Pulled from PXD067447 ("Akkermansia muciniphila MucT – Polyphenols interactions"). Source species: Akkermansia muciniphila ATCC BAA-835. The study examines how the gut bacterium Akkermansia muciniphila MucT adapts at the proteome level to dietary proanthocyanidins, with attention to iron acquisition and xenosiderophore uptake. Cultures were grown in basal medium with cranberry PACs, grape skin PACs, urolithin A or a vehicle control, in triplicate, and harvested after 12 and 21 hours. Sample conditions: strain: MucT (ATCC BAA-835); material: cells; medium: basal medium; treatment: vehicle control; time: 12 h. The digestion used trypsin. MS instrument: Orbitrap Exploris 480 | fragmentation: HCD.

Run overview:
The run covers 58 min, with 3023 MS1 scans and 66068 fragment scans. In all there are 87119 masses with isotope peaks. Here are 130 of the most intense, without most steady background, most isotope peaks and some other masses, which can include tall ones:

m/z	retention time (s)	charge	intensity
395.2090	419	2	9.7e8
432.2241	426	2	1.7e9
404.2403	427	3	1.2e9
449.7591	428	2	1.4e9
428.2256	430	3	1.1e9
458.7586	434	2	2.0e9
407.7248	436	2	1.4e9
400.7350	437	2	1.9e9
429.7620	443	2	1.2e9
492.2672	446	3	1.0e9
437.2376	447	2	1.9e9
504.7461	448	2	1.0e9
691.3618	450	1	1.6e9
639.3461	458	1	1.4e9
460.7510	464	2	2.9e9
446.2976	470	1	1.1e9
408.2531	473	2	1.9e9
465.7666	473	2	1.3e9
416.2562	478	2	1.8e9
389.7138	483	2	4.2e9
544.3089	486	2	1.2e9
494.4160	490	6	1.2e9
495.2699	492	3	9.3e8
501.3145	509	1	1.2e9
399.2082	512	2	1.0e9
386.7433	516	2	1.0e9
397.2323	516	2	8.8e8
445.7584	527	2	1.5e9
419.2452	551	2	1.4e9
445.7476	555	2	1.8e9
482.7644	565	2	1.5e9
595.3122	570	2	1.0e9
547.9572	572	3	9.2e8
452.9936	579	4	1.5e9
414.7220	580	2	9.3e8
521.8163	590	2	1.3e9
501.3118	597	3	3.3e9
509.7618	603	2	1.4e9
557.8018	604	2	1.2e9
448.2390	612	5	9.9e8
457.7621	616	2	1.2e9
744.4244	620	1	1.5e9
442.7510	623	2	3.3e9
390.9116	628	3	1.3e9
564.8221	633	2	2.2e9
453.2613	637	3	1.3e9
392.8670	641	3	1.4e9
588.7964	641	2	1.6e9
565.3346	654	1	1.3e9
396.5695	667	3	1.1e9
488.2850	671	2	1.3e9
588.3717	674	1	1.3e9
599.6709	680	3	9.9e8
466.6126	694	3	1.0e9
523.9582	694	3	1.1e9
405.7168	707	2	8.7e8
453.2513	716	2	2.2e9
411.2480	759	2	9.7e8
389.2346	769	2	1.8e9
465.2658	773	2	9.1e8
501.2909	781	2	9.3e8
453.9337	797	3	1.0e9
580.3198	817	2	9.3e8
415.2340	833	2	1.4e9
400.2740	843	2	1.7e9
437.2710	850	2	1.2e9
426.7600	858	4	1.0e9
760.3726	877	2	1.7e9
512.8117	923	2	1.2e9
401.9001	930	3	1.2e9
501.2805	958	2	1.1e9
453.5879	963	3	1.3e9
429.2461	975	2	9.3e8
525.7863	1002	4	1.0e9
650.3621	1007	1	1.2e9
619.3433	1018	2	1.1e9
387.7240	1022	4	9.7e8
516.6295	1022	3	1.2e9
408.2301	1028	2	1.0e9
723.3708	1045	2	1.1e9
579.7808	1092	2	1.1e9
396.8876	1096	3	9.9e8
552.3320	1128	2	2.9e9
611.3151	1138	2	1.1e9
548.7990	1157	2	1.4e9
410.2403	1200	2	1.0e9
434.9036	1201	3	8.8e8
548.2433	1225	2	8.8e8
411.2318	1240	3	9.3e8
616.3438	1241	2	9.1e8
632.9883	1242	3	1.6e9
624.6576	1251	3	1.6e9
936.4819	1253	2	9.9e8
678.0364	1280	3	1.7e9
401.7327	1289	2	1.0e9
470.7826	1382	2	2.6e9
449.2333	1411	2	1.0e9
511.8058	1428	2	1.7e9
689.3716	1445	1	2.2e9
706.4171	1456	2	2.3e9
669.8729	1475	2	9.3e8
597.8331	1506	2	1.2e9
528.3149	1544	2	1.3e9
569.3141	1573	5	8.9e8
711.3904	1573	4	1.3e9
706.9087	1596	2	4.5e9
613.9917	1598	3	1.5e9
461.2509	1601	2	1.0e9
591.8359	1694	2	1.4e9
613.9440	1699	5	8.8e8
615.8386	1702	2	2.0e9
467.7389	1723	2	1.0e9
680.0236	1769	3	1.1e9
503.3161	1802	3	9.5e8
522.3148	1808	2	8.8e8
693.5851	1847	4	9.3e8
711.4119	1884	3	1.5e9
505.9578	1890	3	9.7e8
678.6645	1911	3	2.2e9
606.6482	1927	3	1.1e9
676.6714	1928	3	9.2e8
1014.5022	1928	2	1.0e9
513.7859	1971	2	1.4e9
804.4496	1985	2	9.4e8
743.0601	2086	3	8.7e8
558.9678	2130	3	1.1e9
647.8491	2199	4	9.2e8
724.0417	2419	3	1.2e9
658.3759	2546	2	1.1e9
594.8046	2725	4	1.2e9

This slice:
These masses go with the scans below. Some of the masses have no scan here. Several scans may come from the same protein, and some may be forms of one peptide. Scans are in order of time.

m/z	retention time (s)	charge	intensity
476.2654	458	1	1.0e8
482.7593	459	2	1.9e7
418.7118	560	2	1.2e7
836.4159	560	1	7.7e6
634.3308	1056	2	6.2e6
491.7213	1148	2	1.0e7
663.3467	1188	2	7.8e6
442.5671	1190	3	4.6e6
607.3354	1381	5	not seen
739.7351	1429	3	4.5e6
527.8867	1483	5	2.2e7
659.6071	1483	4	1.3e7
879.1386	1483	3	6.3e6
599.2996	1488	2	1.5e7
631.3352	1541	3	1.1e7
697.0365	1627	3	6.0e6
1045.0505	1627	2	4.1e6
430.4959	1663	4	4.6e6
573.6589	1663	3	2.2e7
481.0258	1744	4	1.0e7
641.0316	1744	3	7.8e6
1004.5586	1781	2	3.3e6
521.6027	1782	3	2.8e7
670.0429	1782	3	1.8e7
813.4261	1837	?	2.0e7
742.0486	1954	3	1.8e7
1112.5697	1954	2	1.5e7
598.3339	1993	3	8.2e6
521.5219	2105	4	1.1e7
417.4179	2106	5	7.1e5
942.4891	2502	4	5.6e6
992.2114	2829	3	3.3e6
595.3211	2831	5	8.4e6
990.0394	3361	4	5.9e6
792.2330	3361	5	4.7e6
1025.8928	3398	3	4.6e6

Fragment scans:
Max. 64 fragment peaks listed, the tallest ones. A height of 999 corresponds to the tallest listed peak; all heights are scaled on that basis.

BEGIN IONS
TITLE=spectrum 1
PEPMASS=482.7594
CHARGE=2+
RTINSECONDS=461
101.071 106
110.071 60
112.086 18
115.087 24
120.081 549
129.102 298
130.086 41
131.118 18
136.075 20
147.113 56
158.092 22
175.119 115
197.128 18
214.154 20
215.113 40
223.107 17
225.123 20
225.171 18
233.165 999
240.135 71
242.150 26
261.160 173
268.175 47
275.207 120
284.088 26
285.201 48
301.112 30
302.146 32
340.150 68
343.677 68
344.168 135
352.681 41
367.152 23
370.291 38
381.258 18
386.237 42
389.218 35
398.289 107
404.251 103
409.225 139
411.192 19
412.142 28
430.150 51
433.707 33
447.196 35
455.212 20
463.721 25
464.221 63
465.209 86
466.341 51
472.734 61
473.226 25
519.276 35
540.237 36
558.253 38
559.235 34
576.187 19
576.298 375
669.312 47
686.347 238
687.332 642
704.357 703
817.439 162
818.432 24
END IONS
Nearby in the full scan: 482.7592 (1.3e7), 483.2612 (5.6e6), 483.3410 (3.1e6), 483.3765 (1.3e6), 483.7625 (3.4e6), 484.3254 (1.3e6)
Annotated peaks:
- 101.07: immonium Q
- 120.08: immonium F
- 129.10: y1-H2O
- 130.09: y1-NH3
- 147.11: y1
- 214.15: internal IQ-CO
- 233.17: a2
- 242.15: internal IQ
- 261.16: b2
- 275.21: y2
- 301.11: internal QGD
- 343.68: y6-H2O++
- 344.17: y6-NH3++
- 352.68: y6++
- 386.24: y3-H2O
- 389.22: b3
- 404.25: y3
- 409.23: y7++
- 519.28: y4
- 576.30: y5
- 686.35: y6-H2O
- 687.33: y6-NH3
- 704.36: y6
- 817.44: y7
Best match: FIQGDEKK (very high, 99%)

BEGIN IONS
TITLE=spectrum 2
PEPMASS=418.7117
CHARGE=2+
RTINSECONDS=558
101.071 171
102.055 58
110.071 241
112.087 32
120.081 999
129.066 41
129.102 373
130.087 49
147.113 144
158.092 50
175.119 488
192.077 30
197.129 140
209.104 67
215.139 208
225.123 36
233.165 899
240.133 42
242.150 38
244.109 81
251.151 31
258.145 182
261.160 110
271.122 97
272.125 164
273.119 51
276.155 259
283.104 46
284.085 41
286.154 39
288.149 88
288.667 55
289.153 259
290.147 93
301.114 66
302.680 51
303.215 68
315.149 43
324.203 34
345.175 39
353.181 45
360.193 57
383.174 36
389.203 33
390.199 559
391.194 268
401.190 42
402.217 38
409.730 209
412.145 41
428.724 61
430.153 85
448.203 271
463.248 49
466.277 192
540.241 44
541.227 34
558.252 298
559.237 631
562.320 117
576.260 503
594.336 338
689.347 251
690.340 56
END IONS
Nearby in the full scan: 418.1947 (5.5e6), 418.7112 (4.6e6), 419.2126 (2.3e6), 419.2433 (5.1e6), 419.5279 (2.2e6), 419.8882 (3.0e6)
Compared with scan 1, this peptide measures about 128.10 Da lighter. Shared peaks include that scan's b2 and y1. Moved by the same mass, divided by the ion's charge: that scan's y3 to 276.16 (y2 here), y5 to 448.20 (y4 here), y6 to 576.26 (y5 here), y7 to 689.35 (y6 here), y7++ to 345.18 (y6++ here).
Annotated peaks:
- 101.07: immonium Q
- 102.06: immonium E
- 120.08: immonium F
- 129.10: y1-H2O
- 130.09: y1-NH3
- 147.11: y1
- 233.17: a2
- 242.15: internal IQ
- 258.15: y2-H2O
- 261.16: b2
- 276.16: y2
- 301.11: internal QGD
- 345.18: y6++
- 430.15: internal QGDE
- 448.20: y4
- 558.25: y5-H2O
- 559.24: y5-NH3
- 576.26: y5
- 689.35: y6
Best match: FIQGDEK (very high, 98%)

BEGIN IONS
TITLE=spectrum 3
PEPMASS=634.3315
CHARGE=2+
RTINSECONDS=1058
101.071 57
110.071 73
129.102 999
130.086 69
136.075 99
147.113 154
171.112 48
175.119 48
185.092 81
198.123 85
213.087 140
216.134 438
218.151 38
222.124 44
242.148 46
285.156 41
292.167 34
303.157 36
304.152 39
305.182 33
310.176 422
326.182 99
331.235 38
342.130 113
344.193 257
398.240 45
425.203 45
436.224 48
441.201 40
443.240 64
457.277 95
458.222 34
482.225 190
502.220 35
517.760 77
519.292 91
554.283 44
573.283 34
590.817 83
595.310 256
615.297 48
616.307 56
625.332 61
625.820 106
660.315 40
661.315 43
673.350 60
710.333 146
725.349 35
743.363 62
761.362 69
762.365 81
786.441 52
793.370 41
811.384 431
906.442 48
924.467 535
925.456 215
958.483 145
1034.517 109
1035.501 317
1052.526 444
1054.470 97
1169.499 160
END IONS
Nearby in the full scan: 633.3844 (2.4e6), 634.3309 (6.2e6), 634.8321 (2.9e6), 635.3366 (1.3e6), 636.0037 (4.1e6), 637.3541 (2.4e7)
Annotated peaks:
- 101.07: immonium Q
- 129.10: y1-H2O
- 130.09: y1-NH3
- 136.08: immonium Y
- 147.11: y1
- 171.11: internal IG
- 198.12: b2-H2O
- 216.13: b2
- 242.15: internal QL
- 292.17: y2-H2O
- 310.18: y2
- 326.18: b3-H2O
- 344.19: b3
- 425.20: y3
- 457.28: b4
- 458.22: internal QLTD
- 482.23: y4
- 517.76: y9-H2O++
- 590.82: y10++
- 595.31: y5
- 625.82: p-NH3++
- 673.35: b6
- 710.33: y6
- 786.44: b7
- 793.37: y7-H2O
- 811.38: y7
- 924.47: y8
- 958.48: b9
- 1034.52: y9-H2O
- 1035.50: y9-NH3
- 1052.53: y9
Best match: SKQLTDIGDYK (very high, 99%)

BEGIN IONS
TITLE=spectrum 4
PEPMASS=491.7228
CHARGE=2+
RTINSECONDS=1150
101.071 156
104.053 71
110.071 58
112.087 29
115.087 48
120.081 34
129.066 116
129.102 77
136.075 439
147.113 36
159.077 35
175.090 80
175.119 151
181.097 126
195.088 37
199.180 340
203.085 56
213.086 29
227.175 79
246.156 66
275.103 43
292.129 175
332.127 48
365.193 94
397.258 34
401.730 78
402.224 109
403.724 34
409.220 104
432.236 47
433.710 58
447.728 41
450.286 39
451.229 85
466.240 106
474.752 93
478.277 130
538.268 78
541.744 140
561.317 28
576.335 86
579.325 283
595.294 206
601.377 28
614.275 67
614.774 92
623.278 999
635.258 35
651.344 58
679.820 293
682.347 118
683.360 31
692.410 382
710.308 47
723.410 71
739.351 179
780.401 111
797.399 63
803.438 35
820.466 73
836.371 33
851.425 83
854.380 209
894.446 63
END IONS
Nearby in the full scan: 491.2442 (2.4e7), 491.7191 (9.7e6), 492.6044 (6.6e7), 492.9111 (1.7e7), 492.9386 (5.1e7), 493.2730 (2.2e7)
Annotated peaks:
- 101.07: a2
- 112.09: immonium R-NH3
- 129.07: b2
- 136.08: immonium Y
- 175.12: y1
- 246.16: y2
- 409.22: y3
- 595.29: y4
- 739.35: y6
- 836.37: y7-H2O
- 854.38: y7
Best match: GADGSWYAR (very high, 99%)
Apparently also in the isolation window: YQIKFER (2+), giving b2 292.13, y3 451.23, y4 579.33, y5 692.41, y6 820.47

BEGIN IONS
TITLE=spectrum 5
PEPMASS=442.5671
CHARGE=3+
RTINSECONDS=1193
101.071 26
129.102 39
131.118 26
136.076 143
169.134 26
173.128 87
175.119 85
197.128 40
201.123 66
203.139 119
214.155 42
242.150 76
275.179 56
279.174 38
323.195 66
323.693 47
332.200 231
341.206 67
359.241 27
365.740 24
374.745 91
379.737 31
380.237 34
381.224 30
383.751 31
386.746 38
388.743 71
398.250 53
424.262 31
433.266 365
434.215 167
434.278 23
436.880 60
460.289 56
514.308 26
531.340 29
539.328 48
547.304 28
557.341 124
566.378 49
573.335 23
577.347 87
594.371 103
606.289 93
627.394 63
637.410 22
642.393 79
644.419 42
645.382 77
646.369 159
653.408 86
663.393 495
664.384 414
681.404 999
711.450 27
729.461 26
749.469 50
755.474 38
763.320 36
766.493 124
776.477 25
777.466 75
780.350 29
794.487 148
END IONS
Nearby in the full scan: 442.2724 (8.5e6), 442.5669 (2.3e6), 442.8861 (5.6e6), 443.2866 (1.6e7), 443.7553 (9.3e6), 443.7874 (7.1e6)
Annotated peaks:
- 101.07: immonium Q
- 136.08: immonium Y
- 175.12: y1
- 279.17: y5++
- 359.24: y3
- 460.29: y4
- 539.33: y5-H2O
- 557.34: y5
- 606.29: b5
Best match: KSFQDYPTIAR (high, 90%)

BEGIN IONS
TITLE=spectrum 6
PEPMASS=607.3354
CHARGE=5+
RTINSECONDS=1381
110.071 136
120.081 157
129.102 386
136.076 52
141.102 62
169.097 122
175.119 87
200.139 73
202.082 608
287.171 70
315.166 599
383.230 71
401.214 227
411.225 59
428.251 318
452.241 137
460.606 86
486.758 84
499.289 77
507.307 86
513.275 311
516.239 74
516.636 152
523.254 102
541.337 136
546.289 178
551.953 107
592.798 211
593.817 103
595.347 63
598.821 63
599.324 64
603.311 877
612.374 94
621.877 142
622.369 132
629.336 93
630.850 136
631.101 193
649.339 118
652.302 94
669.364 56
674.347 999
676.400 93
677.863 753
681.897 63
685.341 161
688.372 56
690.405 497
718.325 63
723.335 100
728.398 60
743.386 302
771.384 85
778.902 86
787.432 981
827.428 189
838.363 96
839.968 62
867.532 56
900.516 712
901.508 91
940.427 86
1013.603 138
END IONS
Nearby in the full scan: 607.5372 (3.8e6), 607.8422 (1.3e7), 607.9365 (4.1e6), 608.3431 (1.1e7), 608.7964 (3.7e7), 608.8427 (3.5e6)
Annotated peaks:
- 110.07: immonium H
- 175.12: y1
- 460.61: b11+++
- 513.28: b4
- 516.64: b13+++
- 551.95: y15+++
- 593.82: y10++
- 621.88: b10++
- 629.34: y11++
- 677.86: y12++
- 681.90: b11-NH3++
- 690.41: b11++
- 743.39: y13++
- 778.90: y14++
- 827.43: y15++
- 839.97: b14++
Best match: QLRDHRPLLLHPAMPASIEINNRGQR (high, 90%)
Apparently also in the isolation window: SNILLAGPTGSGK (2+), giving b2 202.08, b3 315.17, b4 428.25, b5 541.34, y6 546.29, y7 603.31, b6 612.37, y8 674.35, y9 787.43, y10 900.52, y11 1013.60

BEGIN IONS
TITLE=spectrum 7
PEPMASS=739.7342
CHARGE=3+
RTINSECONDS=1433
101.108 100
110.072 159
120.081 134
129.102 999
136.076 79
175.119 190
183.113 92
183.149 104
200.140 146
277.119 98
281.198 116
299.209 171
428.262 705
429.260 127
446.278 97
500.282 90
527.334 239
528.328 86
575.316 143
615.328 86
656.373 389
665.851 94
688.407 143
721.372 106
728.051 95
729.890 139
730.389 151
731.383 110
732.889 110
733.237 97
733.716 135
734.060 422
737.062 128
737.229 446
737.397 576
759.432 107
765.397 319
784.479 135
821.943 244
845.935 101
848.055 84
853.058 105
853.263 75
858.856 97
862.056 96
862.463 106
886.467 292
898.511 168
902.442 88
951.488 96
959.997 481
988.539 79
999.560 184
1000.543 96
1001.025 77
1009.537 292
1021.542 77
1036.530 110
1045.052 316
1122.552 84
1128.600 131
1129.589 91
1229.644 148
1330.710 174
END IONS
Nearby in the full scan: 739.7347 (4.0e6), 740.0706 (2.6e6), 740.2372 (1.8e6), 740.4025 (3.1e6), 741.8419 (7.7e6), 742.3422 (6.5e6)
Annotated peaks:
- 101.11: a1
- 120.08: immonium F
- 175.12: y1
- 183.11: b2-NH3
- 200.14: b2
- 277.12: internal FE
- 281.20: b3-H2O
- 299.21: b3
- 428.26: y4
- 446.28: b4
- 500.28: y9++
- 527.33: y5
- 575.32: b5
- 615.33: y11++
- 656.37: y6
- 665.85: y12++
- 688.41: b6
- 721.37: y13-NH3++
- 729.89: y13++
- 730.39: y13++ isotope
- 734.06: p-NH3+++
- 759.43: b7
- 765.40: y14++
- 784.48: y7
- 821.94: y15++
- 845.94: b15++
- 886.47: y16++
- 898.51: y8
- 951.49: y17-NH3++
- 960.00: y17++
- 988.54: b9
- 999.56: y9
- 1000.54: y18-H2O++
- 1001.03: y18-NH3++
- 1009.54: y18++
- 1036.53: y19-NH3++
- 1045.05: y19++
- 1128.60: y10
- 1229.64: y11
- 1330.71: y12
Best match: KAVFELAQTTETNKEVPGVR (very high, 99%)

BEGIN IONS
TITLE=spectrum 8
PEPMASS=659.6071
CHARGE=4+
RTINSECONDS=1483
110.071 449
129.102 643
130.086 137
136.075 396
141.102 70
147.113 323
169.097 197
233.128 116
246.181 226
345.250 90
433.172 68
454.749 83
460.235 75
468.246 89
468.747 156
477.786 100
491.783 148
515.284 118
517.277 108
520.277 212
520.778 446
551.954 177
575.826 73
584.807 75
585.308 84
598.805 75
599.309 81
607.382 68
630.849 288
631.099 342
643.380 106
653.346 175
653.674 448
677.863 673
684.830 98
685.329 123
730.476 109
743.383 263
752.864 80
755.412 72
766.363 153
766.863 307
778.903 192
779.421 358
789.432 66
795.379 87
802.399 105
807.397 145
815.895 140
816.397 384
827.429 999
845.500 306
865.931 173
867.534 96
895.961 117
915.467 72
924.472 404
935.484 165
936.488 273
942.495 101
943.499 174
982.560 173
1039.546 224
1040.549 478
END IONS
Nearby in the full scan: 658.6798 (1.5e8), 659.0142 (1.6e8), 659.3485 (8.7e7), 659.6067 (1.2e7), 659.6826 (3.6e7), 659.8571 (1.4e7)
Relative to scan 6, this peptide measures about 397.24 Da lighter. The peaks in common include scan 6's y12++, y13++, y14++, y15++ and y15+++. Moved by the same mass, divided by the ion's charge: that scan's b11++ to 491.78 (b8++ here).
Annotated peaks:
- 110.07: immonium H
- 491.78: b8++
- 551.95: y15+++
- 575.83: b10++
- 584.81: y10-H2O++
- 585.31: y10-NH3++
- 630.85: y22++++
- 631.10: y22++++ isotope
- 677.86: y12++
- 743.38: y13++
- 778.90: y14++
- 827.43: y15++
- 845.50: b7
- 895.96: y16++
- 943.50: y17-H2O++
- 982.56: b8
Best match: DHRPLLLHPAMPASIEINNRGQR (low, 60%); alternatively other (low, 40%)
Apparently also in the isolation window: KGSLEKYEPYGDYVVVK (3+), giving y1 147.11, y2 246.18, y3 345.25, b5 515.28, y5 607.38, b6 643.38, b8 935.48, y8 942.50, y9 1039.55

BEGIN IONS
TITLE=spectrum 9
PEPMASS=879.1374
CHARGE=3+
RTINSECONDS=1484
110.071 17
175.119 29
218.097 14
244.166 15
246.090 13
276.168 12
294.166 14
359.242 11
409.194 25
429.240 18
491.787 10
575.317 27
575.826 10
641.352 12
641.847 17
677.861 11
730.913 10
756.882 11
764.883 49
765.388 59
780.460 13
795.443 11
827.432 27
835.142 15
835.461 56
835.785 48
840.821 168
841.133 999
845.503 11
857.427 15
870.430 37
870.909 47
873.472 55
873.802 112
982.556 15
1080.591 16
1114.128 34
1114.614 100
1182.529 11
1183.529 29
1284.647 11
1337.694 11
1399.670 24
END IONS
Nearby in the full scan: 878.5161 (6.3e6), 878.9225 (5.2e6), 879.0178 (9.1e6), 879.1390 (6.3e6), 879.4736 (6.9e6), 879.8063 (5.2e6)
Compared with scan 6, the neutral mass is about 397.25 Da lighter. Recurring here: scan 6's y1, y12++ and y15++. Shifted by that mass, divided by the ion's charge: that scan's b11++ to 491.79 (b8++ here), b14++ to 641.35 (b11++ here).
Annotated peaks:
- 110.07: immonium H
- 175.12: y1
- 409.19: b3
- 429.24: y7++
- 491.79: b8++
- 575.83: b10++
- 641.35: b11++
- 677.86: y12++
- 827.43: y15++
- 845.50: b7
- 873.47: p-NH3+++
- 873.80: p-NH3+++ isotope
- 982.56: b8
- 1114.13: y20++
- 1337.69: y12-NH3
Best match: DHRPLLLHPAMPASIEINNRGQR (high, 90%)

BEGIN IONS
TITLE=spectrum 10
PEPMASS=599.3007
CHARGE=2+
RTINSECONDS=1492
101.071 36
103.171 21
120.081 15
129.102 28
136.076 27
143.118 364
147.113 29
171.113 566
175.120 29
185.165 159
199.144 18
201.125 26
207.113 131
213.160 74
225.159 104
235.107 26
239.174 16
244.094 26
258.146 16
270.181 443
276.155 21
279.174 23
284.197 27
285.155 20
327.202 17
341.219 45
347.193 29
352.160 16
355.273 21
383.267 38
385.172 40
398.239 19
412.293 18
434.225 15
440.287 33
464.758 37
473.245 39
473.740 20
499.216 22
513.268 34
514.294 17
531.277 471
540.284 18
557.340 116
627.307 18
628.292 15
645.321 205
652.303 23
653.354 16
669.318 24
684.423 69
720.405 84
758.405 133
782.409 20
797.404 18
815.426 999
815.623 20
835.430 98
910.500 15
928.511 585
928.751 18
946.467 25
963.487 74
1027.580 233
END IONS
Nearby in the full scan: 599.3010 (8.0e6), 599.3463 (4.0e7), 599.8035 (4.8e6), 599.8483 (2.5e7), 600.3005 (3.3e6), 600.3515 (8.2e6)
Against scan 5, this peptide measures about 128.09 Da lighter. Recurring here: that scan's y1, y5 and y5++.
Annotated peaks:
- 101.07: immonium Q
- 120.08: immonium F
- 136.08: immonium Y
- 175.12: y1
- 207.11: a2
- 235.11: b2
- 279.17: y5++
- 473.25: y8-H2O++
- 557.34: y5
- 720.41: y6
- 835.43: y7
- 946.47: y8-NH3
- 963.49: y8
Best match: SFQDYPTIAR (high, 90%)
Apparently also in the isolation window: AVVLGLNPSAEK (2+), giving y1 147.11, b2 171.11, b3 270.18, y2 276.16, y3 347.19, b4 383.27, y4 434.23, b5 440.29, y5 531.28, y6 645.32, y7 758.41, y8 815.43, y9 928.51, y10 1027.58

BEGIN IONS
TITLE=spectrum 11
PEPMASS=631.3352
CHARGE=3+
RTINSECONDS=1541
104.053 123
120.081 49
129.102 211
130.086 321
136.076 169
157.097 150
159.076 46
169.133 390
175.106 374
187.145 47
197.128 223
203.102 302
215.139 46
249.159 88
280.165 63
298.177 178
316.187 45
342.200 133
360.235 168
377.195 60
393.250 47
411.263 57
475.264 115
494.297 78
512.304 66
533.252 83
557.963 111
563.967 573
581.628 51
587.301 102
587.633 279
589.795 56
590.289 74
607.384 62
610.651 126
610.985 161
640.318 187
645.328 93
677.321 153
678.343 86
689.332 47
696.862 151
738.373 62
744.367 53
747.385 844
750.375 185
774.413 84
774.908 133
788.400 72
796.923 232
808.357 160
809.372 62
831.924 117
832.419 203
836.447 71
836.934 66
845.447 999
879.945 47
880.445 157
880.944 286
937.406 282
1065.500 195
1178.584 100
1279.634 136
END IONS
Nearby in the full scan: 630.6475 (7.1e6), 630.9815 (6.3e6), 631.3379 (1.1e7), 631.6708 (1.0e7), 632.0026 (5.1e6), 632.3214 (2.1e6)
Annotated peaks:
- 104.05: immonium M
- 169.13: internal PV-CO
- 175.11: a2
- 187.15: internal TI-CO
- 197.13: internal PV
- 203.10: b2
- 215.14: internal TI
- 280.17: internal TPV-H2O
- 298.18: internal TPV
- 316.19: internal TIT
- 360.24: y3
- 411.26: internal PVTI
- 475.26: y4
- 512.30: internal PVTIT
- 533.25: y9++
- 563.97: y15+++
- 589.80: y10++
- 590.29: y5
- 640.32: y11++
- 677.32: y6
- 696.86: y12++
- 738.37: y13-H2O++
- 747.39: y13++
- 788.40: y14-NH3++
- 796.92: y14++
- 808.36: y7
- 836.45: y15-H2O++
- 836.93: y15-NH3++
- 845.45: y15++
- 937.41: y8
- 1065.50: y9
- 1178.58: y10
- 1279.63: y11
Best match: TTPVTITLKEMSDDGKR (very high, 99%)

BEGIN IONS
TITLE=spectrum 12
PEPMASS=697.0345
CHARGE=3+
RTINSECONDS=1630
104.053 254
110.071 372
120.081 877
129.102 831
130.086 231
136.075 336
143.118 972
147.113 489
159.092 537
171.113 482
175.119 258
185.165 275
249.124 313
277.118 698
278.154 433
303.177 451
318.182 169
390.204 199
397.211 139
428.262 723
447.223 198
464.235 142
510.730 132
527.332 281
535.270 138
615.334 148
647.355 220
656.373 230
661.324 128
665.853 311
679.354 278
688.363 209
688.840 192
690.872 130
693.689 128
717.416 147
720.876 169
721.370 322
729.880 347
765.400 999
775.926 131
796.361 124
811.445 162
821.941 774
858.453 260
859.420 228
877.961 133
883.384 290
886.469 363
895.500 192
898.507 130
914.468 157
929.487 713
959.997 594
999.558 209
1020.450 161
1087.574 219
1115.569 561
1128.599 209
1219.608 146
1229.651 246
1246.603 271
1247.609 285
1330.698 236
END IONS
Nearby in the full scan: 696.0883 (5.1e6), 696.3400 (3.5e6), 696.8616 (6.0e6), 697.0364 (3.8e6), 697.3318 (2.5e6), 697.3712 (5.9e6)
Relative to scan 7, the neutral mass is about 128.10 Da lighter. Shared peaks include that scan's y11++, y12, y12++, y13++, y14++, y15++, y16++ and y17++. Moved by the same mass: scan 7's b3 to 171.11 (b2 here), b4 to 318.18 (b3 here), b5 to 447.22 (b4 here).
Annotated peaks:
- 120.08: immonium F
- 143.12: a2
- 171.11: b2
- 175.12: y1
- 249.12: internal FE-CO
- 277.12: internal FE
- 318.18: b3
- 390.20: internal FEL
- 428.26: y4
- 447.22: b4
- 527.33: y5
- 615.33: y11++
- 656.37: y6
- 665.85: y12++
- 720.88: y13-H2O++
- 721.37: y13-NH3++
- 729.88: y13++
- 765.40: y14++
- 821.94: y15++
- 886.47: y16++
- 898.51: y8
- 960.00: y17++
- 999.56: y9
- 1128.60: y10
- 1229.65: y11
- 1330.70: y12
Best match: AVFELAQTTETNKEVPGVR (very high, 99%)
Apparently also in the isolation window: IIRMNTEAWMK (2+), giving y1 147.11, y2 278.15, y3 464.24, y4 535.27, b7 858.45, b8 929.49, b9 1115.57, b10 1246.60

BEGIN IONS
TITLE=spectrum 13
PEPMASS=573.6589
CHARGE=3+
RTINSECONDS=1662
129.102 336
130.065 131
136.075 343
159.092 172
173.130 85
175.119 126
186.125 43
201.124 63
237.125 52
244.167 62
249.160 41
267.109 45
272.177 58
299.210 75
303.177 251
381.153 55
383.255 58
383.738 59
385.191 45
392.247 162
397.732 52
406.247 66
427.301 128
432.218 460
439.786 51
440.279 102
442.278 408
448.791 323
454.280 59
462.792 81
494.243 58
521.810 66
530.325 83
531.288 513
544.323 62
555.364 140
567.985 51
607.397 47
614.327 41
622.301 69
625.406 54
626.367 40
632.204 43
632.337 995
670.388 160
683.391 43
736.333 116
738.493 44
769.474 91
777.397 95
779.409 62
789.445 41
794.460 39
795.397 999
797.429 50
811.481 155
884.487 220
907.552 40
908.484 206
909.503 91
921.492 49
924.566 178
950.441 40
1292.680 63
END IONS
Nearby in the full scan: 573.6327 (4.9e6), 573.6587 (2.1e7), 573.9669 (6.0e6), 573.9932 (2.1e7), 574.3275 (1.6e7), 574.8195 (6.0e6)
Annotated peaks:
- 136.08: immonium Y
- 159.09: immonium W
- 173.13: internal TV-CO
- 175.12: y1
- 186.13: b2
- 201.12: internal TV
- 299.21: b3
- 303.18: y3
- 397.73: b7-NH3++
- 406.25: b7++
- 427.30: b4
- 432.22: y4
- 454.28: b8-NH3++
- 462.79: b8++
- 531.29: y5
- 544.32: b9++
- 567.99: p-NH3+++
- 607.40: b6-H2O
- 614.33: y6-H2O
- 625.41: b6
- 632.34: y6
- 777.40: y7-H2O
- 794.46: b7-NH3
- 795.40: y7
- 811.48: b7
- 907.55: b8-NH3
- 908.48: y8
- 924.57: b8
- 1292.68: y11
Best match: KGIKPTWLYTVEGAR (very high, 99%)

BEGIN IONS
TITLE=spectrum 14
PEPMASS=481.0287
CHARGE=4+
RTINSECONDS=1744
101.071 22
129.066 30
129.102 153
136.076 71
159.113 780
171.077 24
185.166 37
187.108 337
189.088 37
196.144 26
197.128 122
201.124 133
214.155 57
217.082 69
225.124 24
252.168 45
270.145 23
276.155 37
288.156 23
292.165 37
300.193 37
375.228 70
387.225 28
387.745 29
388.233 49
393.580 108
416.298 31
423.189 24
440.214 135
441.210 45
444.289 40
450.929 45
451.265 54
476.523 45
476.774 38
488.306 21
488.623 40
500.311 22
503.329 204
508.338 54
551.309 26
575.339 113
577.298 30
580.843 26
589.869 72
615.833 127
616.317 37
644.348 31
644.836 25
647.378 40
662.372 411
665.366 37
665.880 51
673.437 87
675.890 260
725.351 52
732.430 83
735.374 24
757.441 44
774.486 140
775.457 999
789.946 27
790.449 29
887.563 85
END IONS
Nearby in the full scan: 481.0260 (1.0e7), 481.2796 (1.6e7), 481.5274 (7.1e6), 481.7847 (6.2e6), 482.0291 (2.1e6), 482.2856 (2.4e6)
Annotated peaks:
- 101.07: a1
- 129.10: y1-H2O
- 136.08: immonium Y
- 214.16: a2
- 225.12: b2-NH3
- 252.17: y4++
- 300.19: y5-NH3++
- 387.75: y7++
- 393.58: y10+++
- 416.30: y3
- 440.21: b4-H2O
- 444.29: y8++
- 450.93: y12+++
- 451.27: y12+++ isotope
- 476.52: p-H2O++++
- 476.77: p-NH3++++
- 488.62: y13+++
- 503.33: y4
- 508.34: y9++
- 589.87: y10++
- 616.32: b11-NH3++
- 647.38: y11++
- 673.44: y6
- 675.89: y12++
- 725.35: b7-H2O
- 732.43: y13++
- 774.49: y7
- 789.95: y14++
- 790.45: y14++ isotope
- 887.56: y8
Best match: QLTDIGDYKITGLSIRK (high, 90%)

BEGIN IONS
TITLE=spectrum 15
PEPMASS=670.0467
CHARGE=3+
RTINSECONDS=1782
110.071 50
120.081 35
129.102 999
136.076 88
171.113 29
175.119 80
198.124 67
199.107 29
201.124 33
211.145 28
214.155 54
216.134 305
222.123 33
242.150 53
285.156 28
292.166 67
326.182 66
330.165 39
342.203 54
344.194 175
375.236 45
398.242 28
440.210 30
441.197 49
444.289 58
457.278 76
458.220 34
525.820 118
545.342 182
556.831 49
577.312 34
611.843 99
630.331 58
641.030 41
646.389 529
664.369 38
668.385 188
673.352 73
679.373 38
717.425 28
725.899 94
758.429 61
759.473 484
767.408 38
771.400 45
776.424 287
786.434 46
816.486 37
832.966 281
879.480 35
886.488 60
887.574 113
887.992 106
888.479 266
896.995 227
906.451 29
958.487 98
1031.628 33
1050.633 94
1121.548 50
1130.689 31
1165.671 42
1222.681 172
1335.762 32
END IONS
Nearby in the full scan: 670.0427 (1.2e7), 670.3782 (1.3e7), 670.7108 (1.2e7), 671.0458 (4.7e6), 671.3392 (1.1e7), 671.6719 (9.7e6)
Relative to scan 3, the neutral mass is about 740.47 Da heavier. Shared peaks include scan 3's b2, b3, b4, b6, b7 and b9. Moved by the same mass: that scan's y1 to 887.57 (y8 here), y2 to 1050.63 (y9 here), y4 to 1222.68 (y11 here), y5 to 1335.76 (y12 here).
Annotated peaks:
- 136.08: immonium Y
- 171.11: internal IG
- 175.12: y1
- 198.12: b2-H2O
- 199.11: b2-NH3
- 201.12: internal LS
- 214.16: internal QL-CO
- 216.13: b2
- 242.15: internal QL
- 292.17: internal YK
- 326.18: b3-H2O
- 330.17: internal LTD
- 344.19: b3
- 375.24: y3
- 444.29: y8++
- 457.28: b4
- 525.82: y9++
- 545.34: y5
- 611.84: y11++
- 641.03: y17+++
- 646.39: y6
- 664.37: p-NH3+++
- 668.39: y12++
- 673.35: b6
- 725.90: y13++
- 759.47: y7
- 776.42: y14++
- 786.43: b7
- 832.97: y15++
- 887.57: y8
- 887.99: y16-H2O++
- 888.48: y16-NH3++
- 897.00: y16++
- 958.49: b9
- 1050.63: y9
- 1121.55: b10
- 1222.68: y11
- 1335.76: y12
Best match: SKQLTDIGDYKITGLSIR (high, 90%)

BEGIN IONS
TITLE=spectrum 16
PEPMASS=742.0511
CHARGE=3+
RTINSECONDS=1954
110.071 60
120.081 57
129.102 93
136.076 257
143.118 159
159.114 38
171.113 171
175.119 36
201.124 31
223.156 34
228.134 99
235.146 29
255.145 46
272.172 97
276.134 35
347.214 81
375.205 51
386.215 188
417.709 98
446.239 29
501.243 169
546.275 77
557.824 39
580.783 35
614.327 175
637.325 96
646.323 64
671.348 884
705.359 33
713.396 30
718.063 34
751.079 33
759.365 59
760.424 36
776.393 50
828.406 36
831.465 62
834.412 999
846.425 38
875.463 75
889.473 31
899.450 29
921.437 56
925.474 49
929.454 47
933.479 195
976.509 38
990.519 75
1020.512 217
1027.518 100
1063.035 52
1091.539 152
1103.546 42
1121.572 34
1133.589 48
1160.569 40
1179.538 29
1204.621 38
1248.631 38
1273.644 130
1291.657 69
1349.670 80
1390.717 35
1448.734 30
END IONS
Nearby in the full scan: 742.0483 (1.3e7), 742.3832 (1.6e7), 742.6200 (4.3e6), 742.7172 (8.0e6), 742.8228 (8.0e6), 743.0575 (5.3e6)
Annotated peaks:
- 120.08: immonium F
- 136.08: immonium Y
- 143.12: a2
- 171.11: b2
- 175.12: y1
- 201.12: internal VT
- 228.13: b3
- 255.15: y2-NH3
- 272.17: y2
- 276.13: internal AGF
- 375.21: b4
- 386.22: y3
- 417.71: y7++
- 446.24: b5
- 501.24: y4
- 546.28: b11++
- 614.33: y5
- 637.33: b13-H2O++
- 671.35: y6
- 759.37: b8-NH3
- 776.39: b8
- 834.41: y7
- 875.46: b9
- 925.47: y17++
- 933.48: y8
- 976.51: b10
- 1020.51: y9
- 1027.52: y19++
- 1063.04: y20++
- 1091.54: b11
- 1133.59: y10
- 1204.62: b12
- 1248.63: y11
- 1273.64: b13-H2O
- 1291.66: b13
- 1349.67: y12
- 1390.72: b14
- 1448.73: y13
Best match: VAGFASDKVTDLSVYGLDNPR (very high, 99%)

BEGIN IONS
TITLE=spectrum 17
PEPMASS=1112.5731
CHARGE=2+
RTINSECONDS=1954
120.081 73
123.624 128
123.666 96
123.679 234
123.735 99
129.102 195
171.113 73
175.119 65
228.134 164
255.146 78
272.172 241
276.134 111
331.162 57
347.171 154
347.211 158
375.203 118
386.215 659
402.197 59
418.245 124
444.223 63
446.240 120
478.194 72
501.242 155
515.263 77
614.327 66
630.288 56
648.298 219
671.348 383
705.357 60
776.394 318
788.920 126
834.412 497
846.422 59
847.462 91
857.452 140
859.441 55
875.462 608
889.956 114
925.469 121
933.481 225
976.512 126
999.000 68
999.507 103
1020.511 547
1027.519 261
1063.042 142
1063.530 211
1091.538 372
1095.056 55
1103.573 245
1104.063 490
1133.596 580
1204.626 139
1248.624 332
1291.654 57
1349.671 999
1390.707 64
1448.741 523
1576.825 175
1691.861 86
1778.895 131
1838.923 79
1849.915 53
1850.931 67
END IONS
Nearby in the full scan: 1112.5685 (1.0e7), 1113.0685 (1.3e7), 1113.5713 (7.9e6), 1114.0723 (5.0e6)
Same neutral mass as scan 16, in a different charge state and at about the same time. The peaks in common include that scan's y9, y10, y11, y12, y13, y17++, y19++ and y20++.
Annotated peaks:
- 120.08: immonium F
- 171.11: b2
- 175.12: y1
- 228.13: b3
- 255.15: y2-NH3
- 272.17: y2
- 276.13: internal AGF
- 331.16: internal SDK
- 347.17: internal AGFA
- 347.21: a4
- 375.20: b4
- 386.22: y3
- 402.20: internal ASDK
- 418.25: a5
- 446.24: b5
- 501.24: y4
- 515.26: b6-H2O
- 614.33: y5
- 630.29: b7-H2O
- 648.30: b7
- 671.35: y6
- 776.39: b8
- 788.92: y14++
- 834.41: y7
- 847.46: a9
- 857.45: b9-H2O
- 875.46: b9
- 889.96: y16++
- 925.47: y17++
- 933.48: y8
- 976.51: b10
- 999.00: y18++
- 999.51: y18++ isotope
- 1020.51: y9
- 1027.52: y19++
- 1063.04: y20++
- 1091.54: b11
- 1104.06: p-NH3++
- 1133.60: y10
- 1204.63: b12
- 1248.62: y11
- 1291.65: b13
- 1349.67: y12
- 1448.74: y13
- 1576.83: y14
- 1691.86: y15
- 1778.90: y16
- 1838.92: b18
Best match: VAGFASDKVTDLSVYGLDNPR (very high, 99%)

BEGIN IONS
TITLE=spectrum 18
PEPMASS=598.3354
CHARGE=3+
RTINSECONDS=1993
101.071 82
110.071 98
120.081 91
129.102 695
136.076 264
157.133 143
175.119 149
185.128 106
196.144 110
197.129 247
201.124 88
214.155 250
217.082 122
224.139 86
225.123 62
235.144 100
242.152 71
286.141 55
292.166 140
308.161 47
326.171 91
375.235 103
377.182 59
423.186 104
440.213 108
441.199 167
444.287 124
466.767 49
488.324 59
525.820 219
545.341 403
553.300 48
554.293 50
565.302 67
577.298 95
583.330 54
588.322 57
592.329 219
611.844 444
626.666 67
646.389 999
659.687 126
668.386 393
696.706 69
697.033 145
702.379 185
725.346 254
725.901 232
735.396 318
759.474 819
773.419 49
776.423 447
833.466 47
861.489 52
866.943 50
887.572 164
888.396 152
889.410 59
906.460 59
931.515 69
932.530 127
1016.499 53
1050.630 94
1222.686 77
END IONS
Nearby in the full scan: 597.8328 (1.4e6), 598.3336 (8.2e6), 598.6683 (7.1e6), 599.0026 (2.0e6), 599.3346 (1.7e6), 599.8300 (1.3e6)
Against scan 14, this peptide measures about 128.10 Da lighter. Moved by the same mass, divided by the ion's charge: scan 14's y4 to 375.24 (y3 here), y6 to 545.34 (y5 here), y7 to 646.39 (y6 here), y8 to 759.47 (y7 here), y9++ to 444.29 (y8++ here).
Annotated peaks:
- 101.07: a1
- 136.08: immonium Y
- 175.12: y1
- 201.12: internal LS
- 214.16: a2
- 217.08: internal TD
- 224.14: b2-H2O
- 225.12: b2-NH3
- 242.15: b2
- 286.14: internal DIG
- 292.17: internal YK
- 326.17: b3-NH3
- 375.24: y3
- 440.21: b4-H2O
- 441.20: b4-NH3
- 444.29: y8++
- 488.32: y4
- 525.82: y9++
- 545.34: y5
- 553.30: b5-H2O
- 565.30: b10-H2O++
- 583.33: y10++
- 592.33: p-H2O+++
- 611.84: y11++
- 646.39: y6
- 668.39: y12++
- 725.35: b7-H2O
- 725.90: y13++
- 759.47: y7
- 776.42: y14++
- 887.57: y8
- 1016.50: b9-H2O
- 1050.63: y9
- 1222.69: y11
Best match: QLTDIGDYKITGLSIR (very high, 99%)

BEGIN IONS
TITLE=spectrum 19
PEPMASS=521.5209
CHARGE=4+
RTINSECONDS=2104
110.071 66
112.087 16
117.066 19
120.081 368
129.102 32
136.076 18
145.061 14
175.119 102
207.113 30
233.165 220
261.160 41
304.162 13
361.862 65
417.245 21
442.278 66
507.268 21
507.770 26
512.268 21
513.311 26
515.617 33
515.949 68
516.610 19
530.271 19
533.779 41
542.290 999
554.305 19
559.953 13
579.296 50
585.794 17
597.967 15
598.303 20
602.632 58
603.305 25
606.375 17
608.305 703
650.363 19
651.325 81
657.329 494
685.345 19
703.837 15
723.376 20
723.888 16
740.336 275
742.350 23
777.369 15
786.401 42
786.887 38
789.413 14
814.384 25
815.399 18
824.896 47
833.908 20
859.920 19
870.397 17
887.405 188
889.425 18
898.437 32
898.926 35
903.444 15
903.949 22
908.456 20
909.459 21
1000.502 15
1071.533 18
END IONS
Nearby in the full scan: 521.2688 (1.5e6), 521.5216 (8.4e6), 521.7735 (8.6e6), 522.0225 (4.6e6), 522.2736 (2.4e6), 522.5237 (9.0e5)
Annotated peaks:
- 110.07: immonium H
- 112.09: immonium R-NH3
- 120.08: immonium F
- 175.12: y1
- 233.17: a2
- 261.16: b2
- 304.16: y2
- 361.86: y8+++
- 417.25: y3
- 530.27: y12+++
- 533.78: y8-NH3++
- 542.29: y8++
- 554.31: y4
- 579.30: y13+++
- 608.31: y14+++
- 657.33: y15+++
- 685.35: y5
- 814.38: y6
- 833.91: b13++
- 859.92: y13-NH3++
- 903.44: y14-NH3++
- 903.95: y14-NH3++ isotope
Best match: LFSFSRFDLREMHLER (very high, 99%)

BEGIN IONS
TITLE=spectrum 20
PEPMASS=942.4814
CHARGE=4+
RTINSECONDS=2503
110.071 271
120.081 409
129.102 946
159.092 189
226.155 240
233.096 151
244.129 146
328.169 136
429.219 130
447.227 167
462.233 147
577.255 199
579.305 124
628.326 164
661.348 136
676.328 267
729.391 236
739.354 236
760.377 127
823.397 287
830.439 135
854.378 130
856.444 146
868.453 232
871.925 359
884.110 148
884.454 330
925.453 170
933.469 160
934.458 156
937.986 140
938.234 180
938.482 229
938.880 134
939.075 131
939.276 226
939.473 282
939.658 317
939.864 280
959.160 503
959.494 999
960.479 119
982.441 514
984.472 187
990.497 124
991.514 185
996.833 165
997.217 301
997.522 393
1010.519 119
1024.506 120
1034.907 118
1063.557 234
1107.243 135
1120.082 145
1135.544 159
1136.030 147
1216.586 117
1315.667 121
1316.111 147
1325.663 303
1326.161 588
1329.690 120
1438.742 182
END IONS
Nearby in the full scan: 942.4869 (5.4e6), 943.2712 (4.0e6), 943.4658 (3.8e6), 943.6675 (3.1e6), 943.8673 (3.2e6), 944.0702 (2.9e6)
Annotated peaks: no ion series assigned
Best match: not identified

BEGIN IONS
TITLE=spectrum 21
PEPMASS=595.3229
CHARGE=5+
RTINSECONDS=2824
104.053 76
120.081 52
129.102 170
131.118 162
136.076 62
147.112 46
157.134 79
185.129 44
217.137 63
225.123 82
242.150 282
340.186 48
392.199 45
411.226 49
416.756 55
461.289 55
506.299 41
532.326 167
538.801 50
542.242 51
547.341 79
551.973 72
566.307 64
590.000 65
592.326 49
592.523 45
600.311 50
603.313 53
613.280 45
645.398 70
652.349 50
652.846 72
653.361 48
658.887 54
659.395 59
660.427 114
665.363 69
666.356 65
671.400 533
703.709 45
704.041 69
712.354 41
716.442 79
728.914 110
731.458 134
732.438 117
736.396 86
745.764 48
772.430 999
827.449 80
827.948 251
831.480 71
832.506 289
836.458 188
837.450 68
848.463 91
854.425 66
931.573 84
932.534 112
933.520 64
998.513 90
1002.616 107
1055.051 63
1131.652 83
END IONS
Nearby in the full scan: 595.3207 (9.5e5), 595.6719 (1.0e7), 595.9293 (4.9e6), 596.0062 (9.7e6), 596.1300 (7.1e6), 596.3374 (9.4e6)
Annotated peaks:
- 104.05: immonium M
- 129.10: y1-H2O
- 136.08: immonium Y
- 147.11: y1
- 461.29: y3
- 532.33: y4
- 538.80: b11++
- 645.40: y5
- 665.36: b7-NH3
- 716.44: y6
- 736.40: b8-NH3
- 831.48: y7
- 932.53: y8
Best match: QAGKPTVAILD(-18.01)NAYM(+15.99)KDLLTDALAWKK (very low, 15%); alternatively QAGKPTVAILDNAYM(+15.99)KD(-18.01)LLTDALAWKK (very low, 10%); alternatively QAGKPTVAILDNAYM(+15.99)KDLLT(-18.01)DALAWKK (very low, 5%); alternatively other (moderate, 70%)
The site of the modification is ambiguous.

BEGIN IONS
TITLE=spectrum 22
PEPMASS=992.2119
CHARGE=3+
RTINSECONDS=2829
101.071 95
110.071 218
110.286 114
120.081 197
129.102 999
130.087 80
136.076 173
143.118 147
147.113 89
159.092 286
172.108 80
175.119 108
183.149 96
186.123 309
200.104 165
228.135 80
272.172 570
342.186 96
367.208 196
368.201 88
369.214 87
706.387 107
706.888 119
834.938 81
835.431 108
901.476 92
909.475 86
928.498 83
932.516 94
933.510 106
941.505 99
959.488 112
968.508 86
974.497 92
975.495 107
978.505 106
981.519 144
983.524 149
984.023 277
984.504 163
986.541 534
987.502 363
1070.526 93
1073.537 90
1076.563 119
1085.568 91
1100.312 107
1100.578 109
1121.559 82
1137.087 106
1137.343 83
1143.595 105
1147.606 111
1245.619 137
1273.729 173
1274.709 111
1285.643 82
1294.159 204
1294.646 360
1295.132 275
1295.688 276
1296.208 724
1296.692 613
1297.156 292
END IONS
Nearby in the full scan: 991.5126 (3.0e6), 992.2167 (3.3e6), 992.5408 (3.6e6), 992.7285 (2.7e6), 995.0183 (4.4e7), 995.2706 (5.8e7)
Annotated peaks:
- 101.07: a1
- 129.10: y1-H2O
- 130.09: y1-NH3
- 136.08: immonium Y
- 147.11: y1
- 159.09: immonium W
- 172.11: a2
- 200.10: b2
- 367.21: b4-H2O
- 932.52: y8
- 986.54: p-NH3+++
- 1121.56: b21-NH3++
- 1273.73: y11
- 1295.69: y23++
Best match: QAGKPTVAILDNAYMKDLLTDALAWKK (low, 60%); alternatively other (low, 40%)

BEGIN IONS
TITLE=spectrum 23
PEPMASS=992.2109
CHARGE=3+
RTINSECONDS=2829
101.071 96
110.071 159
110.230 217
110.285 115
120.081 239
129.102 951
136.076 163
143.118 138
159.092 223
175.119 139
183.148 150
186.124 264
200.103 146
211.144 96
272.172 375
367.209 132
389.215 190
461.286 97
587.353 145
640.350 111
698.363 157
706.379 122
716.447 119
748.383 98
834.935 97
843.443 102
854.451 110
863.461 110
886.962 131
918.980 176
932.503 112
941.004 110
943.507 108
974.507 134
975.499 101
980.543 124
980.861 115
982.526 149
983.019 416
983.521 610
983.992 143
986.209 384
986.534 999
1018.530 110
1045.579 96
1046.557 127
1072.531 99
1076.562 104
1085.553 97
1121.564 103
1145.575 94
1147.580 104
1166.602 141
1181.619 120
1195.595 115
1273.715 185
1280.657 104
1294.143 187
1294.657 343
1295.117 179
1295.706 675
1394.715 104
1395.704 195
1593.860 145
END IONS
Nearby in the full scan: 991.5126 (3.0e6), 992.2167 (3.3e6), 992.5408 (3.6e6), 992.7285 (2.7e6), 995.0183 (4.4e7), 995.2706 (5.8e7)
Annotated peaks:
- 101.07: a1
- 129.10: y1-H2O
- 136.08: immonium Y
- 159.09: immonium W
- 200.10: b2
- 367.21: b4-H2O
- 461.29: y3
- 640.35: b13++
- 716.45: y6
- 941.00: y16++
- 986.21: p-H2O+++
- 986.53: p-NH3+++
- 1046.56: y18-NH3++
- 1121.56: b21-NH3++
- 1273.72: y11
- 1295.71: y23++
Best match: QAGKPTVAILDNAYMKDLLTDALAWKK (high, 90%)

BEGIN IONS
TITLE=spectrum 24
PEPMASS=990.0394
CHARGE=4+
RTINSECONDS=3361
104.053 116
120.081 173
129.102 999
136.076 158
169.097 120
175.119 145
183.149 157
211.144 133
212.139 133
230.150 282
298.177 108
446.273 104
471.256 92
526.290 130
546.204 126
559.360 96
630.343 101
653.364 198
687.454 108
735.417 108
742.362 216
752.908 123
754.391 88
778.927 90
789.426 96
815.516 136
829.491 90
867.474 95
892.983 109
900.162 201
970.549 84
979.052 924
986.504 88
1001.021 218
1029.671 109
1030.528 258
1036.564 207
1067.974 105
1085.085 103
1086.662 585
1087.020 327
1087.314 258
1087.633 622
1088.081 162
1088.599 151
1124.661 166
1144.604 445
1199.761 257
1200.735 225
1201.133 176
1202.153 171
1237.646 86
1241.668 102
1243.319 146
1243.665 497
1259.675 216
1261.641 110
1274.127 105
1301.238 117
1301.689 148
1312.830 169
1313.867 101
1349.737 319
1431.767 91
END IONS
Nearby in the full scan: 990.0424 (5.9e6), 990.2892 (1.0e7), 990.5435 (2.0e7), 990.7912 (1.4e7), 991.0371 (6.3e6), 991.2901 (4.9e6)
Annotated peaks:
- 104.05: immonium M
- 136.08: immonium Y
- 169.10: internal PA
- 175.12: y1
- 183.15: internal PL-CO
- 211.14: internal PL
- 212.14: b2-H2O
- 230.15: b2
- 298.18: internal PLS
- 446.27: y4
- 471.26: b5
- 526.29: internal PLSLD
- 546.20: internal PAMMD
- 559.36: y5
- 630.34: b11++
- 687.45: y6
- 735.42: b13++
- 754.39: b7
- 778.93: b14++
- 789.43: internal PWKITY
- 815.52: y7
- 829.49: y15++
- 892.98: b16++
- 900.16: y25+++
- 970.55: y18-NH3++
- 979.05: y18++
- 1001.02: b18++
- 1036.56: y19++
- 1086.66: y10
- 1144.60: y21++
- 1199.76: y11
- 1201.13: y22++
- 1241.67: b11-H2O
- 1243.32: y34+++
- 1259.68: b11
- 1312.83: y12
- 1349.74: y25++
Best match: KTPGSPWKITYPLSLDTDPAMMDVLLGTLQKLTAVR (very high, 98%)

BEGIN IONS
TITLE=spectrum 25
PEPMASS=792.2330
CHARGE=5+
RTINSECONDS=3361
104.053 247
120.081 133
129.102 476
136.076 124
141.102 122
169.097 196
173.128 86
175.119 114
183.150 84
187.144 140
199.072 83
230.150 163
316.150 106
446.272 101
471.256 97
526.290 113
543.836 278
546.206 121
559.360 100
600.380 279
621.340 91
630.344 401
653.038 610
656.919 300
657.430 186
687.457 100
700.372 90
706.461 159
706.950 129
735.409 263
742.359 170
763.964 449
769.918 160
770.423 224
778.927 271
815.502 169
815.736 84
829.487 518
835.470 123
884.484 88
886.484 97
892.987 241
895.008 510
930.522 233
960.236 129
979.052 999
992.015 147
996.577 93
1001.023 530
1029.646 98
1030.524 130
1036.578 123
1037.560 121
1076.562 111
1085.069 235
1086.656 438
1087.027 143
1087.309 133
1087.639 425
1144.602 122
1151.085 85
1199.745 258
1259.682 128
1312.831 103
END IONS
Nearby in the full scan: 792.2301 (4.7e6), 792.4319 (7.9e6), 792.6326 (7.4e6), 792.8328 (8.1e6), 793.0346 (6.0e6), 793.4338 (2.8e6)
Same neutral mass as scan 24, in a different charge state and at about the same time. Shared peaks include that scan's y7, y10, y11, y12, y15++, y18++, y19++ and y21++.
Annotated peaks:
- 104.05: immonium M
- 136.08: immonium Y
- 141.10: internal PA-CO
- 169.10: internal PA
- 175.12: y1
- 230.15: b2
- 316.15: internal SLD
- 446.27: y4
- 471.26: b5
- 526.29: internal PLSLD
- 543.84: y10++
- 546.21: internal PAMMD
- 559.36: y5
- 600.38: y11++
- 621.34: b11-H2O++
- 630.34: b11++
- 653.04: y18+++
- 656.92: y12++
- 687.46: y6
- 706.46: y13++
- 735.41: b13++
- 763.96: y14++
- 769.92: b14-H2O++
- 770.42: b14-NH3++
- 778.93: b14++
- 815.50: y7
- 829.49: y15++
- 835.47: b15++
- 886.48: y16-NH3++
- 892.99: b16++
- 895.01: y16++
- 930.52: y17++
- 979.05: y18++
- 992.02: b18-H2O++
- 1001.02: b18++
- 1029.65: y9
- 1036.58: y19++
- 1076.56: b20-NH3++
- 1085.07: b20++
- 1086.66: y10
- 1144.60: y21++
- 1199.75: y11
- 1259.68: b11
- 1312.83: y12
Best match: KTPGSPWKITYPLSLDTDPAMMDVLLGTLQKLTAVR (very high, 99%)

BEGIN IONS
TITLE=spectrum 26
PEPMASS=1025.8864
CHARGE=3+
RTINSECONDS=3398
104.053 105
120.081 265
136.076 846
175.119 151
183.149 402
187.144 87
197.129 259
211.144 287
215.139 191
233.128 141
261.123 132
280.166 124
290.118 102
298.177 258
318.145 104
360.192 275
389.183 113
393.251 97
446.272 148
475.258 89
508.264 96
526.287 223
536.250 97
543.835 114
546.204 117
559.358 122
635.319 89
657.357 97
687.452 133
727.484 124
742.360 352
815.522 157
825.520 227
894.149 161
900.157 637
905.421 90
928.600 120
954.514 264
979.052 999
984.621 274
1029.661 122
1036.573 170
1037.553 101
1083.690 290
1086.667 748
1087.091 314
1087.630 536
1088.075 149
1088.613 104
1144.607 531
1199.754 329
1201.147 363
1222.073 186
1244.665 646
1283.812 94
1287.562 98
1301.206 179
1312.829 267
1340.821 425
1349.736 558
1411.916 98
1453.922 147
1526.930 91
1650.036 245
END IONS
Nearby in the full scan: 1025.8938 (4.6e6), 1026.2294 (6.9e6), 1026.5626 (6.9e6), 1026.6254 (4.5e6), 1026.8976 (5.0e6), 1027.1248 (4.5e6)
Relative to scan 24, this peptide measures about 881.49 Da lighter. Recurring here: scan 24's y11, y12, y18++, y19++, y21++, y22++, y25++ and y25+++.
Annotated peaks:
- 104.05: immonium M
- 136.08: immonium Y
- 175.12: y1
- 183.15: internal PL-CO
- 187.14: a2
- 197.13: b2-H2O
- 211.14: internal PL
- 215.14: b2
- 233.13: internal YP-CO
- 261.12: internal YP
- 280.17: internal PLS-H2O
- 298.18: internal PLS
- 360.19: b3-H2O
- 446.27: y4
- 475.26: b4
- 526.29: internal PLSLD
- 543.84: y10++
- 546.20: internal PAMMD
- 559.36: y5
- 657.36: b6-H2O
- 687.45: y6
- 815.52: y7
- 900.16: y25+++
- 928.60: y8
- 954.51: y26+++
- 979.05: y18++
- 1029.66: y9
- 1036.57: y19++
- 1086.67: y10
- 1087.09: y20++
- 1144.61: y21++
- 1199.75: y11
- 1201.15: y22++
- 1244.67: y23++
- 1301.21: y24++
- 1312.83: y12
- 1349.74: y25++
- 1411.92: y13
- 1526.93: y14
Best match: ITYPLSLDTDPAMMDVLLGTLQKLTAVR (very high, 99%)
Apparently also in the isolation window: AMSLPVIGSIVGTVGGVLLIR (2+), giving b3 290.12, y7 727.48, y10 984.62, y11 1083.69, y13 1283.81, y14 1340.82, y15 1453.92, y17 1650.04

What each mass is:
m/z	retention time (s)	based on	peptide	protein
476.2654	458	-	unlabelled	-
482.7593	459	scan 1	FIQGDEKK	DUF4340 domain-containing protein (B2UL64)
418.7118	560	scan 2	FIQGDEK	DUF4340 domain-containing protein (B2UL64)
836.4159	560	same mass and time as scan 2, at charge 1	FIQGDEK	DUF4340 domain-containing protein (B2UL64)
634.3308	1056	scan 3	SKQLTDIGDYK	DUF4340 domain-containing protein (B2UL64)
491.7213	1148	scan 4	GADGSWYAR	DUF4340 domain-containing protein (B2UL64)
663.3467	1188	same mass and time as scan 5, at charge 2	KSFQDYPTIAR	DUF4340 domain-containing protein (B2UL64)
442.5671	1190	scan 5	KSFQDYPTIAR	DUF4340 domain-containing protein (B2UL64)
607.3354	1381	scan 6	QLRDHRPLLLHPAMPASIEINNRGQR	DUF4340 domain-containing protein (B2UL64)
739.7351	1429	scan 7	KAVFELAQTTETNKEVPGVR	DUF4340 domain-containing protein (B2UL64)
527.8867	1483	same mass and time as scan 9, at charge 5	DHRPLLLHPAMPASIEINNRGQR	DUF4340 domain-containing protein (B2UL64)
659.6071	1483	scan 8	DHRPLLLHPAMPASIEINNRGQR (uncertain)	DUF4340 domain-containing protein (B2UL64), if the peptide is right
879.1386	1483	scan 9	DHRPLLLHPAMPASIEINNRGQR	DUF4340 domain-containing protein (B2UL64)
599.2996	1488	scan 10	SFQDYPTIAR	DUF4340 domain-containing protein (B2UL64)
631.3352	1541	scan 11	TTPVTITLKEMSDDGKR	DUF4340 domain-containing protein (B2UL64)
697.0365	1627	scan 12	AVFELAQTTETNKEVPGVR	DUF4340 domain-containing protein (B2UL64)
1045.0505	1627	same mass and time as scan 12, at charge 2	AVFELAQTTETNKEVPGVR	DUF4340 domain-containing protein (B2UL64)
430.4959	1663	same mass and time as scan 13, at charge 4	KGIKPTWLYTVEGAR	DUF4340 domain-containing protein (B2UL64)
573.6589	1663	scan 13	KGIKPTWLYTVEGAR	DUF4340 domain-containing protein (B2UL64)
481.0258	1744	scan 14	QLTDIGDYKITGLSIRK	DUF4340 domain-containing protein (B2UL64)
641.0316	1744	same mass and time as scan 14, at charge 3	QLTDIGDYKITGLSIRK	DUF4340 domain-containing protein (B2UL64)
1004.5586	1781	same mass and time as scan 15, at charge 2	SKQLTDIGDYKITGLSIR	DUF4340 domain-containing protein (B2UL64)
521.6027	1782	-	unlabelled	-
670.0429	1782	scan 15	SKQLTDIGDYKITGLSIR	DUF4340 domain-containing protein (B2UL64)
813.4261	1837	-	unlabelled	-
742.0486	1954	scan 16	VAGFASDKVTDLSVYGLDNPR	DUF4340 domain-containing protein (B2UL64)
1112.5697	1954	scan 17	VAGFASDKVTDLSVYGLDNPR	DUF4340 domain-containing protein (B2UL64)
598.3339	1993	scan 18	QLTDIGDYKITGLSIR	DUF4340 domain-containing protein (B2UL64)
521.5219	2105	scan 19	LFSFSRFDLREMHLER	DUF4340 domain-containing protein (B2UL64)
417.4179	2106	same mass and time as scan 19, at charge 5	LFSFSRFDLREMHLER	DUF4340 domain-containing protein (B2UL64)
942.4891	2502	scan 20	unlabelled	-
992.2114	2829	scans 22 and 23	QAGKPTVAILDNAYMKDLLTDALAWKK	DUF4340 domain-containing protein (B2UL64)
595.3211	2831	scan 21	QAGKPTVAILD(-18.01)NAYM(+15.99)KDLLTDALAWKK (only a guess)	DUF4340 domain-containing protein (B2UL64), if the peptide is right
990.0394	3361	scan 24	KTPGSPWKITYPLSLDTDPAMMDVLLGTLQKLTAVR	DUF4340 domain-containing protein (B2UL64)
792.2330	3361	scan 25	KTPGSPWKITYPLSLDTDPAMMDVLLGTLQKLTAVR	DUF4340 domain-containing protein (B2UL64)
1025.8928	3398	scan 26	ITYPLSLDTDPAMMDVLLGTLQKLTAVR	DUF4340 domain-containing protein (B2UL64)

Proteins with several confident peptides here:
- Scans 1, 2, 3, 4, 5, 6, 7, 9, 10, 11, 12, 13, 14, 15, 16, 17, 18, 19, 23, 24, 25 and 26: 20 peptides of DUF4340 domain-containing protein (Amuc_0006, B2UL64). These scans cover residues 125-141, 200-225, 231-266, 334-353, 364-414, 435-455, 481-516 and 519-534 of its 684 residues. Scans 8, 21 and 22 may belong here too.